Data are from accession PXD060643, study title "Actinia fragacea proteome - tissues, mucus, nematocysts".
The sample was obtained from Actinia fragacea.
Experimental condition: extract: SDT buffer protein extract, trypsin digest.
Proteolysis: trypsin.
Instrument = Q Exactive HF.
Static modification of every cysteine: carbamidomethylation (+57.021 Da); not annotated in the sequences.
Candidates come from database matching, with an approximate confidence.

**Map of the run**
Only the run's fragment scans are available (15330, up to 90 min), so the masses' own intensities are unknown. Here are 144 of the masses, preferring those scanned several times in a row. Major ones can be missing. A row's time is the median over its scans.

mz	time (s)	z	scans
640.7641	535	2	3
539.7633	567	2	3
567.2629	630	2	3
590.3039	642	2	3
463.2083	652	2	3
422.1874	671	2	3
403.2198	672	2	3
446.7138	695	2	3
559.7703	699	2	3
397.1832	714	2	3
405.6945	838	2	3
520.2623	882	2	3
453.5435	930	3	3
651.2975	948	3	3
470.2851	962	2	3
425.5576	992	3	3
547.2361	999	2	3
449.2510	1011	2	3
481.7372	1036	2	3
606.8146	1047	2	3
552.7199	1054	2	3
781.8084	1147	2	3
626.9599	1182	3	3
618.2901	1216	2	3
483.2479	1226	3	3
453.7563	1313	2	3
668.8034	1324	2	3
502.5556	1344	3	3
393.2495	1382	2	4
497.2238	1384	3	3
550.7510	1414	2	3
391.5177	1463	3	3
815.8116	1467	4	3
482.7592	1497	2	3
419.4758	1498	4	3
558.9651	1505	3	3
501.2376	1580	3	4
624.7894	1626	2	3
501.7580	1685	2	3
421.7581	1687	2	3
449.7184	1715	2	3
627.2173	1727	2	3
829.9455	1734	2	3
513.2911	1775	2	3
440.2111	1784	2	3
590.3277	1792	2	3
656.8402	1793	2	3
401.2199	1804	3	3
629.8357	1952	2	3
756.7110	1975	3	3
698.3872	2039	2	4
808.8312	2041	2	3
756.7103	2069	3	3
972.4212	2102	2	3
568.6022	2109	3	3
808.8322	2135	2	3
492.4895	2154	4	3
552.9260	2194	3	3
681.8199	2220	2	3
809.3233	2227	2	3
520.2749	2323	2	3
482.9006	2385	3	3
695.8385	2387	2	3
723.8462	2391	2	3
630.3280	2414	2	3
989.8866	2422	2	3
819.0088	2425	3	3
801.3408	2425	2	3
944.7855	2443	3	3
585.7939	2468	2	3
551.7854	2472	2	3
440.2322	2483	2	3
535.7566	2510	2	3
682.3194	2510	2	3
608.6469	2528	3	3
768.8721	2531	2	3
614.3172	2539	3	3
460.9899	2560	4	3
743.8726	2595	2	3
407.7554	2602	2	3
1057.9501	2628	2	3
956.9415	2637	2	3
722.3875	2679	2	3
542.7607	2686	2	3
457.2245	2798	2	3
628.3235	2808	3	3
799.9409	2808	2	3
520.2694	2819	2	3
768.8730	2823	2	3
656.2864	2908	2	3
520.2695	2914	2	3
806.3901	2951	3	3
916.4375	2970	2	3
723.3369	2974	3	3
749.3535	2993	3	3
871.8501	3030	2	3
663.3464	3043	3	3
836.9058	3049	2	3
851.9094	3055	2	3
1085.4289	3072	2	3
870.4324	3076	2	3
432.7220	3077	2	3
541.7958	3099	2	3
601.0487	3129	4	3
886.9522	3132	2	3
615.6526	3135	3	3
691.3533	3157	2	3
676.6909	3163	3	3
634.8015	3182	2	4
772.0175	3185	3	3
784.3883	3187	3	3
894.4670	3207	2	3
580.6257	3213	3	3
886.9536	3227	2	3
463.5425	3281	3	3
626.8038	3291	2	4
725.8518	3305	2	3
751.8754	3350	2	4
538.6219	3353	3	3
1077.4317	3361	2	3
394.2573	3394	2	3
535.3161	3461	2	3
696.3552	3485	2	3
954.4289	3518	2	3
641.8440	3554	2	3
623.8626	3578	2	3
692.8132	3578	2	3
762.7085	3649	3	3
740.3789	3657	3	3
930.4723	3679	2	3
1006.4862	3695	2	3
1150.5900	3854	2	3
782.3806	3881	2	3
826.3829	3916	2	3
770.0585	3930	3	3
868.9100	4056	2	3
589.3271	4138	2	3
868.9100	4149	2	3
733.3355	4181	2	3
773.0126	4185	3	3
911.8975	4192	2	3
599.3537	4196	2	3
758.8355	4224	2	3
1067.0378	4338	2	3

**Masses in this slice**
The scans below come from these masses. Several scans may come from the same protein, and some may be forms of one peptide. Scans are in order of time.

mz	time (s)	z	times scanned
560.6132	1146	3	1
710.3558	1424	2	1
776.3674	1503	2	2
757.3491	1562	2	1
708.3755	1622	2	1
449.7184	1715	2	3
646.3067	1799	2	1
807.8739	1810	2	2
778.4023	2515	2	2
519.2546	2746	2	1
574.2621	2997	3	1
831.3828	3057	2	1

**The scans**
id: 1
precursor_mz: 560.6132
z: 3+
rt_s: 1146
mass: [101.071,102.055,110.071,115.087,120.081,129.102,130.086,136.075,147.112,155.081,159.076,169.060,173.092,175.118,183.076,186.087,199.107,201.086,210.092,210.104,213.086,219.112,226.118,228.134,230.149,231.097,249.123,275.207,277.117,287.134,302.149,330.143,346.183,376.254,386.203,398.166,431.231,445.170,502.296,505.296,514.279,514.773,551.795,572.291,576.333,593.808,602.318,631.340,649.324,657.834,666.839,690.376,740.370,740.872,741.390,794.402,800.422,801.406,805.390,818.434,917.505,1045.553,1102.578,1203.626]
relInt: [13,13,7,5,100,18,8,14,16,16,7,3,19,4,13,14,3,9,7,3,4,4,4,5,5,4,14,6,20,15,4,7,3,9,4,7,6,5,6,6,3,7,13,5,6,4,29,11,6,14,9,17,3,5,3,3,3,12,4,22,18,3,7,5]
Interpreted peaks: y1 +K 147.112 | y2 +K 275.207 | y3 +T 376.254 | y4 +E 505.296 | y5 +A 576.333 | y6 +N 690.376 | y7 +Q 818.434 | y8 +V 917.505 | y9 +Q 1045.553 | y10 +G 1102.578 | y10 2+ 551.795 | y11 +T 1203.626 | y11 2+ 602.318 | y12 2+ +E 666.839 | y13 2+ +F 740.370 | b2 +EA 201.086 | y1-H2O 129.102 | y1-NH3 130.086 | y7-H2O 800.422 | y7-NH3 801.406 | y9-H2O 2+ 514.279 | y9-NH3 2+ 514.773 | y11-NH3 2+ 593.808 | y12-H2O 2+ 657.834 | b2-H2O 183.076 | b3-H2O 330.143 | a1 102.055 | a2 173.092 | TG internal 159.076 | GQ internal 186.087 | ET-H2O internal 213.086 | AF internal 219.112 | QV internal 228.134 | TK internal 230.149 | ET internal 231.097 | FE-CO internal 249.123 | FE internal 277.117 | TGQ internal 287.134 | TGQV internal 386.203 | immonium Q 101.071 | immonium F 120.081 | y13 2+ isotope 740.872
Candidate peptides:
1) EAFETGQVQNAETKK 0.99
From: Xin actin-binding repeat-containing protein 2-like isoform X2 (LOC116287130, A0A6P8H2I3, Actinia tenebrosa)

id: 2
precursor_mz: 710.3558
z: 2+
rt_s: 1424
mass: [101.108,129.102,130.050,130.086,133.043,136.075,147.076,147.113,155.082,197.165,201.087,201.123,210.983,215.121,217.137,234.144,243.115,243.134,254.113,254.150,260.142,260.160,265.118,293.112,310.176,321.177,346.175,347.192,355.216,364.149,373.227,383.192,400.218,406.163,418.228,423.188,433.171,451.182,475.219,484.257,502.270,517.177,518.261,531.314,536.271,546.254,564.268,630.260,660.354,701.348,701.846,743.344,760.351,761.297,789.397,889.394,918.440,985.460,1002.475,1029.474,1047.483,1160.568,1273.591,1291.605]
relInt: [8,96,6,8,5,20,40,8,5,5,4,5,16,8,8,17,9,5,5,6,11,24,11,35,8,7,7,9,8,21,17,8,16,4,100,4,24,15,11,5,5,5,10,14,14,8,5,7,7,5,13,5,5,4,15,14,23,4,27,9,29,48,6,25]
Interpreted peaks: y1 +K 147.113 | y2 +S 234.144 | y3 +S 321.177 | y4 +P 418.228 | y5 +L 531.314 | y6 +E 660.354 | y7 +E 789.397 | y8 +E 918.440 | y9 +E 1047.483 | y10 +I 1160.568 | y11 +M 1291.605 | b2 +KM 260.142 | b3 +I 373.227 | b4 +E 502.270 | b6 +EE 760.351 | b7 +E 889.394 | b8 +L 1002.475 | b11 +PSS 1273.591 | y1-H2O 129.102 | y1-NH3 130.086 | y4-H2O 400.218 | y9-H2O 1029.474 | b2-NH3 243.115 | b3-H2O 355.216 | b4-H2O 484.257 | b8-NH3 985.460 | a1 101.108 | parent-H2O 2+ 701.348 | parent-NH3 2+ 701.846 | IE internal 243.134 | EEEE internal 517.177
Candidate peptides:
1) KMIEEEELPSSK 0.99
From: Xin actin-binding repeat-containing protein 2-like isoform X2 (LOC116287130, A0A6P8H2I3, Actinia tenebrosa)

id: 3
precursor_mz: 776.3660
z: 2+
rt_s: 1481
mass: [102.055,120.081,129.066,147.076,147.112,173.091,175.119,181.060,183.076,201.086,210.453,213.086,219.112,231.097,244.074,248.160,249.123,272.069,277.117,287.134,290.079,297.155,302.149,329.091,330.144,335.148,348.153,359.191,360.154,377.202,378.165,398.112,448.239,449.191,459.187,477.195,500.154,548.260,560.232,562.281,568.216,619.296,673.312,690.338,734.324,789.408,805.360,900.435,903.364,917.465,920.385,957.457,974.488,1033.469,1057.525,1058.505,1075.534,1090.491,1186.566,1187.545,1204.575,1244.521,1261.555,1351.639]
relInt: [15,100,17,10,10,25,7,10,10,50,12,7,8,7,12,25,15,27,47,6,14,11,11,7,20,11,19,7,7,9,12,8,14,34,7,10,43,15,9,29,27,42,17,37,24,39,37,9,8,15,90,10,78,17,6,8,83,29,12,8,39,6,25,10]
Against scan 1, the neutral mass is about 128.10 Da lighter. The peaks in common include scan 1's b2 and y1. Shifted by that mass: scan 1's y3 to 248.160 (y2 here), y4 to 377.202 (y3 here), y5 to 448.239 (y4 here), y6 to 562.281 (y5 here), y7 to 690.338 (y6 here).
Interpreted peaks: y1 +K 147.112 | y2 +T 248.160 | y3 +E 377.202 | y4 +A 448.239 | y5 +N 562.281 | y6 +Q 690.338 | y7 +V 789.408 | y8 +Q 917.465 | y9 +G 974.488 | y10 +T 1075.534 | y11 +E 1204.575 | y12 +F 1351.639 | b2 +EA 201.086 | b3 +F 348.153 | b4 +E 477.195 | y3-H2O 359.191 | y6-NH3 673.312 | y8-NH3 900.435 | y9-NH3 957.457 | y10-H2O 1057.525 | y10-NH3 1058.505 | y11-H2O 1186.566 | y11-NH3 1187.545 | b2-H2O 183.076 | b3-H2O 330.144 | b4-H2O 459.187 | b5-H2O 560.232 | a1 102.055 | a2 173.091 | ET-H2O internal 213.086 | AF internal 219.112 | ET internal 231.097 | FE-CO internal 249.123 | FE internal 277.117 | TGQ internal 287.134 | FET-H2O internal 360.154 | FET internal 378.165 | immonium F 120.081
Candidate peptides:
1) EAFETGQVQNAETK 0.99
From: Xin actin-binding repeat-containing protein 2-like isoform X2 (LOC116287130, A0A6P8H2I3, Actinia tenebrosa)
Likely interfering peptide: ECGNGIDADAVNCR/2 at m/z 775.82, with y1 175.119 | b2 290.079 | y2 335.148 | y3 449.191 | y4 548.260 | y5 619.296 | y6 734.324 | y7 805.360 | y8 920.385 | y9 1033.469 | y10 1090.491 | y12 1261.555

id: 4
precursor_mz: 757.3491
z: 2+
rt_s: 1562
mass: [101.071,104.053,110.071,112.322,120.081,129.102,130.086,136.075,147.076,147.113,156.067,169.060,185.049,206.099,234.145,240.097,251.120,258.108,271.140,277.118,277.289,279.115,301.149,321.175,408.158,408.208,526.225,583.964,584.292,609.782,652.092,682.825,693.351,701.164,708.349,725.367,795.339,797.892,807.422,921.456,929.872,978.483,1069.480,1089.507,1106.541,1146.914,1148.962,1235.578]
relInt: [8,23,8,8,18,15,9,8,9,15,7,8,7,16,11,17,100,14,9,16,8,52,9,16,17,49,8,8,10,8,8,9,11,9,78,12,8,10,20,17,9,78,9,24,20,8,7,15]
Interpreted peaks: y1 +K 147.113 | y2 +S 234.145 | y3 +S 321.175 | y4 +S 408.208 | y7 +SNV 708.349 | y8 +V 807.422 | y9 +N 921.456 | y10 +G 978.483 | y11 +Q 1106.541 | y12 +E 1235.578 | b2 +MF 279.115 | b3 +E 408.158 | y1-H2O 129.102 | y1-NH3 130.086 | y11-NH3 1089.507 | y12-NH3 2+ 609.782 | y13-H2O 2+ 682.825 | a2 251.120 | EQ-H2O internal 240.097 | EQ internal 258.108 | GNV internal 271.140 | FE internal 277.118 | NVS internal 301.149 | immonium Q 101.071 | immonium M 104.053 | immonium F 120.081
Candidate peptides:
1) MFEQGNVSNVSSSK 0.99
From: Xin actin-binding repeat-containing protein 2-like isoform X2 (LOC116287130, A0A6P8H2I3, Actinia tenebrosa)

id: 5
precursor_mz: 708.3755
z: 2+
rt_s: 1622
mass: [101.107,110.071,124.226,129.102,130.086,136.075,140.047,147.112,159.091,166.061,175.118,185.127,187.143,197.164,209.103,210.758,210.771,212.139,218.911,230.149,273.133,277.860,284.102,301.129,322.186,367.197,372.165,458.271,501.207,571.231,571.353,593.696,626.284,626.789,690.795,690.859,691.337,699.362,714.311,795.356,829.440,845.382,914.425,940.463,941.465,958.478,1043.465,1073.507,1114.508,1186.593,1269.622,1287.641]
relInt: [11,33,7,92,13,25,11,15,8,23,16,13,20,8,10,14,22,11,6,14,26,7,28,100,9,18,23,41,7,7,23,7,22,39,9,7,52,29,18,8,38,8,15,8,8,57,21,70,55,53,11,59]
Interpreted peaks: y1 +R 175.118 | y4 +PVS 458.271 | y5 +L 571.353 | y7 +ED(me) 829.440 | y9 +DE 1073.507 | y10 +I 1186.593 | y11 +T 1287.641 | b2 +KT 230.149 | b7 845.382 | b8 +L 958.478 | y11-H2O 1269.622 | b2-H2O 212.139 | b8-H2O 940.463 | a1 101.107 | parent-H2O 2+ 699.362 | b8-H2O isotope 941.465
Candidate peptides:
1) KTIDEED(me)LPVSR 0.55
2) KTIDEE(me)DLPVSR 0.35
From: Xin actin-binding repeat-containing protein 2-like isoform X2 (LOC116287130, A0A6P8H2I3, Actinia tenebrosa)

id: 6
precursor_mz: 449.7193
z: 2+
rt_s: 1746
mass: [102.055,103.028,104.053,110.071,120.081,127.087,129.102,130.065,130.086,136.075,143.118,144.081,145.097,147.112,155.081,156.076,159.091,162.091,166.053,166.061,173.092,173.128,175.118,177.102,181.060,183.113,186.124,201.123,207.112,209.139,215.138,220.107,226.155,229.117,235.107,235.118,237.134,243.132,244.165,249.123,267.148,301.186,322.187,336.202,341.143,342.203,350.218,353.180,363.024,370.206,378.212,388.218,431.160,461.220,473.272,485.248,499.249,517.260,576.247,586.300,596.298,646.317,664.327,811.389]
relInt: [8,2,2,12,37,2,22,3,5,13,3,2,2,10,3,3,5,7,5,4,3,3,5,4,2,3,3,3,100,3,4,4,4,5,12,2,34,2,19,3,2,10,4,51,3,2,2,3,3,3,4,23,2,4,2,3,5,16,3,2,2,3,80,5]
Interpreted peaks: y1 +K 147.112 | y2 +P 244.165 | y3 +G 301.186 | y4 +S 388.218 | y5 +E 517.260 | y6 +F 664.327 | y7 +F 811.389 | b2 +SF 235.107 | y1-H2O 129.102 | y1-NH3 130.086 | y2-H2O 226.155 | y4-H2O 370.206 | y5-H2O 499.249 | y6-H2O 646.317 | a2 207.112 | GP-CO internal 127.087 | GP internal 155.081 | immonium E 102.055 | immonium F 120.081
Candidate peptides:
1) SFFESGPK 0.99
From: Xin actin-binding repeat-containing protein 2-like isoform X2 (LOC116287130, A0A6P8H2I3, Actinia tenebrosa)

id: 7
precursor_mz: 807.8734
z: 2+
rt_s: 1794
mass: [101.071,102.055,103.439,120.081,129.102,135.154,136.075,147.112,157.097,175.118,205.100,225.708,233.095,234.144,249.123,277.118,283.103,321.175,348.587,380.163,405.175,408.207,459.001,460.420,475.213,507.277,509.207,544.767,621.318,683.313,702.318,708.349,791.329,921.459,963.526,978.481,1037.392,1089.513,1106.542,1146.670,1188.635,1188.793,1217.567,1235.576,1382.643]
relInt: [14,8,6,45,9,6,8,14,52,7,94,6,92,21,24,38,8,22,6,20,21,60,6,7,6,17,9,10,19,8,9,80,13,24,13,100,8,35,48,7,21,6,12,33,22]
Against scan 4, this peptide measures about 101.05 Da heavier. Shared peaks include that scan's y2, y3, y4, y7, y9, y10, y11 and y12. Shifted by that mass: scan 4's b2 to 380.163 (b3 here), b3 to 509.207 (b4 here).
Interpreted peaks: y1 +K 147.112 | y2 +S 234.144 | y3 +S 321.175 | y4 +S 408.207 | y5 +V 507.277 | y6 +N 621.318 | y7 +S 708.349 | y9 +NV 921.459 | y10 +G 978.481 | y11 +Q 1106.542 | y12 +E 1235.576 | y13 +F 1382.643 | b2 +TM 233.095 | b3 +F 380.163 | b4 +E 509.207 | y1-H2O 129.102 | y11-NH3 1089.513 | y11-H2O 2+ 544.767 | y12-H2O 1217.567 | y13-NH3 2+ 683.313 | a2 205.100 | FE-CO internal 249.123 | FE internal 277.118 | FEQ internal 405.175 | immonium Q 101.071 | immonium E 102.055 | immonium F 120.081
Candidate peptides:
1) TMFEQGNVSNVSSSK 0.99
From: Xin actin-binding repeat-containing protein 2-like isoform X2 (LOC116287130, A0A6P8H2I3, Actinia tenebrosa)

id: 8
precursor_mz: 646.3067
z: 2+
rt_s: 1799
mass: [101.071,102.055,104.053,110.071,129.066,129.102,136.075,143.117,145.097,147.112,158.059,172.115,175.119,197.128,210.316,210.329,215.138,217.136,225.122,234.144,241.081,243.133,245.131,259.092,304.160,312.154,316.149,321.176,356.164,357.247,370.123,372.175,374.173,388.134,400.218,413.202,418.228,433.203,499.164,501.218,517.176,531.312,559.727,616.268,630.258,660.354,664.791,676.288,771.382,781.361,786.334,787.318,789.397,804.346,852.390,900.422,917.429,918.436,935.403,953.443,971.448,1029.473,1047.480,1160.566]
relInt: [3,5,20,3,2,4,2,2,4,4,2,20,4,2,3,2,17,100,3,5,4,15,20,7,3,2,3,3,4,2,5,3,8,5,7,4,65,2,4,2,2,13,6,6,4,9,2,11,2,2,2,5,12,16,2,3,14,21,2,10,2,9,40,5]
Against scan 2, this peptide measures about 128.10 Da lighter. Recurring here: scan 2's y3, y4, y5, y6, y7, y8, y9 and y10. Shifted by that mass: scan 2's b3 to 245.131 (b2 here), b4 to 374.173 (b3 here).
Interpreted peaks: y1 +K 147.112 | y2 +S 234.144 | y3 +S 321.176 | y4 +P 418.228 | y5 +L 531.312 | y6 +E 660.354 | y7 +E 789.397 | y8 +E 918.436 | y9 +E 1047.480 | y10 +I 1160.566 | b2 +MI 245.131 | b3 +E 374.173 | y1-H2O 129.102 | y4-H2O 400.218 | y7-H2O 771.382 | y8-H2O 900.422 | y9-H2O 1029.473 | b3-H2O 356.164 | a2 217.136 | IE-CO internal 215.138 | IE-H2O internal 225.122 | EE-H2O internal 241.081 | IE internal 243.133 | EE internal 259.092 | EEE-H2O internal 370.123 | IEE internal 372.175 | EEE internal 388.134 | IEEE internal 501.218 | EEEE internal 517.176 | immonium E 102.055 | immonium M 104.053
Candidate peptides:
1) MIEEEELPSSK 0.99
From: Xin actin-binding repeat-containing protein 2-like isoform X2 (LOC116287130, A0A6P8H2I3, Actinia tenebrosa)

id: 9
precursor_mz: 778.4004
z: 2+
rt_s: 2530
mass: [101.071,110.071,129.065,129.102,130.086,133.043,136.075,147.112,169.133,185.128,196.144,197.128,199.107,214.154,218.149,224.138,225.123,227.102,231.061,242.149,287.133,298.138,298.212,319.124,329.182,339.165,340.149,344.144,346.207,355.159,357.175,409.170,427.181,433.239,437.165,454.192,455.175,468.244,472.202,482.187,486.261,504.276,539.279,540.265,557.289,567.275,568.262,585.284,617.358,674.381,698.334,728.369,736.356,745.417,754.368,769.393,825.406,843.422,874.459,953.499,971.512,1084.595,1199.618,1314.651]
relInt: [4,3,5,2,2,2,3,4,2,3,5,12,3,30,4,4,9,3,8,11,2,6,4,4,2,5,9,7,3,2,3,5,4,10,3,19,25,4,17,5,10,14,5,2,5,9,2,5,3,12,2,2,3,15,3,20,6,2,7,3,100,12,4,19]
Interpreted peaks: y1 +K 147.112 | y2 +A 218.149 | y3 +Q 346.207 | y4 +S 433.239 | y5 +A 504.276 | y6 +I 617.358 | y7 +G 674.381 | y8 +A 745.417 | y9 +E 874.459 | y10 +P 971.512 | y10 2+ 486.261 | y11 +L 1084.595 | y12 +D 1199.618 | y13 +D 1314.651 | b2 +QI 242.149 | b3 +D 357.175 | b4 +D 472.202 | b5 +L 585.284 | y1-H2O 129.102 | y1-NH3 130.086 | y10-H2O 953.499 | b2-H2O 224.138 | b2-NH3 225.123 | b3-H2O 339.165 | b3-NH3 340.149 | b4-H2O 454.192 | b4-NH3 455.175 | b5-H2O 567.275 | b5-NH3 568.262 | a1 101.071 | a2 214.154 | a3 329.182 | a5 557.289 | parent-H2O 2+ 769.393 | AG internal 129.065 | IA internal 185.128 | PE-CO internal 199.107 | PE internal 227.102 | DD internal 231.061 | ASQ internal 287.133 | PEA internal 298.138 | IDD internal 344.144 | PEAG internal 355.159 | PEAGI internal 468.244 | PEAGIA internal 539.279
Candidate peptides:
1) QIDDLPEAGIASQAK 0.99
From: Xin actin-binding repeat-containing protein 2-like isoform X2 (LOC116287130, A0A6P8H2I3, Actinia tenebrosa)

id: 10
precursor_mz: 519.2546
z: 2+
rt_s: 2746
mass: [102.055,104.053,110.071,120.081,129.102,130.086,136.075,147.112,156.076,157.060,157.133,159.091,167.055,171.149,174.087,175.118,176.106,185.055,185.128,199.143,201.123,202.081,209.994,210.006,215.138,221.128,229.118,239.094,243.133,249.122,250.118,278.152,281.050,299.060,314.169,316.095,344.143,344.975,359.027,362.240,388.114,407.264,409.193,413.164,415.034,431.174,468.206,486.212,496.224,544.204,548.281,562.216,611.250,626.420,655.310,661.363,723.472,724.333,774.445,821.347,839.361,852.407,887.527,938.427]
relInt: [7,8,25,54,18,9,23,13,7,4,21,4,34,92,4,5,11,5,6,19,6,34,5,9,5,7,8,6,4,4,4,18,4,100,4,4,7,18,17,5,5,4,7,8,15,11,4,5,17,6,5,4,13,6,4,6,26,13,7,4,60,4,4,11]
Interpreted peaks: y1 +K 147.112 | y2 +M 278.152 | y3 +M 409.193 | y4 +S 496.224 | y5 +D 611.250 | y6 +L 724.333 | y7 +D 839.361 | y8 +V 938.427 | b2 +VV 199.143 | b3 +D 314.169 | y1-H2O 129.102 | y1-NH3 130.086 | y7-H2O 821.347 | a2 171.149 | DLD internal 344.143 | DLDS internal 431.174 | immonium M 104.053
Candidate peptides:
1) VVDLDSMMK 0.99
From: Nck-associated protein 1 homolog isoform X2 (LOC116294716, A0A6P8I037, Actinia tenebrosa)

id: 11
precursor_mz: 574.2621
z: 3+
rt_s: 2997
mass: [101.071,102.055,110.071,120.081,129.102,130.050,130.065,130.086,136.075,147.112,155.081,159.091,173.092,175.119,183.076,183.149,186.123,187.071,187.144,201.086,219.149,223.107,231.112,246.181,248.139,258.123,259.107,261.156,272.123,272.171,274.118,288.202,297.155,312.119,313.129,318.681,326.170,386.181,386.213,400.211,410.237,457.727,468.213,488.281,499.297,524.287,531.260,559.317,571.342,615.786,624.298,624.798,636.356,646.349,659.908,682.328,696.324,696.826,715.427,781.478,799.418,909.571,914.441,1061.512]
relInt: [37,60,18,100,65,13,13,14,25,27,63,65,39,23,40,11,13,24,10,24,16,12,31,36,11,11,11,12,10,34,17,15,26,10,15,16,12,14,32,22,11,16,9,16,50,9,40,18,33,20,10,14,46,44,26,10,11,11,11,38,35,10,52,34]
Interpreted peaks: y1 +R 175.119 | y2 +P 272.171 | y3 +N 386.213 | y4 +L 499.297 | y5 +H 636.356 | y5 2+ 318.681 | y6 +Y 799.418 | y6 2+ 400.211 | y7 +D 914.441 | y7 2+ 457.727 | y8 +F 1061.512 | y8 2+ 531.260 | y9 2+ +W 624.298 | y11 2+ +GS 696.324 | b2 +EA 201.086 | y9-NH3 2+ 615.786 | b2-H2O 183.076 | b3-H2O 312.119 | a1 102.055 | a2 173.092 | EG internal 187.071 | SW internal 274.118 | immonium H 110.071 | immonium F 120.081 | immonium Y 136.075 | immonium W 159.091 | y9 2+ isotope 624.798 | y11 2+ isotope 696.826
Candidate peptides:
1) EAEGSWFDYHLNPR 0.99
From: Nck-associated protein 1 homolog isoform X2 (LOC116294716, A0A6P8I037, Actinia tenebrosa)

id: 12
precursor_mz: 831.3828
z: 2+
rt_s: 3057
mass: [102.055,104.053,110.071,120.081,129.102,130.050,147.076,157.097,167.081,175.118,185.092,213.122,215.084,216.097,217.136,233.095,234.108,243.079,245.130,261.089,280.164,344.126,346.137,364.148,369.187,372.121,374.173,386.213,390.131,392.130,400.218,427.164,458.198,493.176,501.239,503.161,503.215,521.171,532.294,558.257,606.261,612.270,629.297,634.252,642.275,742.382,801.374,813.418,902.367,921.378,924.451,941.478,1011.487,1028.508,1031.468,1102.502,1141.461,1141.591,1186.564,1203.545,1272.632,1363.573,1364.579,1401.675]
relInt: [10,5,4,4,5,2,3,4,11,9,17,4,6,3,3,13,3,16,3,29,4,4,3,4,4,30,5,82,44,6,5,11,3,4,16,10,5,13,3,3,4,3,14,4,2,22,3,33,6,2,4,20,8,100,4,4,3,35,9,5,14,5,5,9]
Interpreted peaks: y1 +R 175.118 | y3 +PN 386.213 | y4 +N(deam) 501.239 | y5 +Q 629.297 | y6 +L 742.382 | y7 +A 813.418 | y8 +Q 941.478 | y9 +S 1028.508 | y10 +I 1141.591 | y11 +M 1272.632 | y12 +E 1401.675 | b2 +EM 261.089 | b3 +E 390.131 | b4 +M 521.171 | b5 +I 634.252 | y3-NH3 369.187 | y5-NH3 612.270 | y8-NH3 924.451 | y9-NH3 1011.487 | b2-H2O 243.079 | b3-H2O 372.121 | b4-H2O 503.161 | b8-H2O 902.367 | a1 102.055 | a2 233.095 | a4 493.176 | a5 606.261 | SQ internal 216.097 | MI-CO internal 217.136 | MI internal 245.130 | EMI internal 374.173 | MEM internal 392.130 | ISQA internal 400.218 | immonium M 104.053
Candidate peptides:
1) EMEMISQALQN(deam)PNR 0.99
From: Xin actin-binding repeat-containing protein 2-like isoform X2 (LOC116287130, A0A6P8H2I3, Actinia tenebrosa)

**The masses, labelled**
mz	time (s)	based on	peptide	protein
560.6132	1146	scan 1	EAFETGQVQNAETKK	Xin actin-binding repeat-containing protein 2-like isoform X2 (A0A6P8H2I3)
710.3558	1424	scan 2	KMIEEEELPSSK	Xin actin-binding repeat-containing protein 2-like isoform X2 (A0A6P8H2I3)
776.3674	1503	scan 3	EAFETGQVQNAETK	Xin actin-binding repeat-containing protein 2-like isoform X2 (A0A6P8H2I3)
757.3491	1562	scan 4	MFEQGNVSNVSSSK	Xin actin-binding repeat-containing protein 2-like isoform X2 (A0A6P8H2I3)
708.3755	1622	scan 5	KTIDEED(me)LPVSR (site uncertain)	Xin actin-binding repeat-containing protein 2-like isoform X2 (A0A6P8H2I3)
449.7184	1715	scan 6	SFFESGPK	Xin actin-binding repeat-containing protein 2-like isoform X2 (A0A6P8H2I3)
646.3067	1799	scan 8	MIEEEELPSSK	Xin actin-binding repeat-containing protein 2-like isoform X2 (A0A6P8H2I3)
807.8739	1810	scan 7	TMFEQGNVSNVSSSK	Xin actin-binding repeat-containing protein 2-like isoform X2 (A0A6P8H2I3)
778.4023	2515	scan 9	QIDDLPEAGIASQAK	Xin actin-binding repeat-containing protein 2-like isoform X2 (A0A6P8H2I3)
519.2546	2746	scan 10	VVDLDSMMK	Nck-associated protein 1 homolog isoform X2 (A0A6P8I037)
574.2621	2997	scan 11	EAEGSWFDYHLNPR	Nck-associated protein 1 homolog isoform X2 (A0A6P8I037)
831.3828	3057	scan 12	EMEMISQALQN(deam)PNR	Xin actin-binding repeat-containing protein 2-like isoform X2 (A0A6P8H2I3)

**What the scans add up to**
- Scans 1, 2, 3, 4, 5, 6, 7, 8, 9 and 12: 10 peptides of Xin actin-binding repeat-containing protein 2-like isoform X2 (LOC116287130, A0A6P8H2I3, Actinia tenebrosa). These scans cover residues 112-126, 158-172, 190-204, 267-274, 350-363, 440-451 and 472-483 of its 838 residues.
- Scans 10 and 11: 2 peptides of Nck-associated protein 1 homolog isoform X2 (LOC116294716, A0A6P8I037, Actinia tenebrosa). These scans cover residues 1293-1306 and 1317-1325 of its 1436 residues.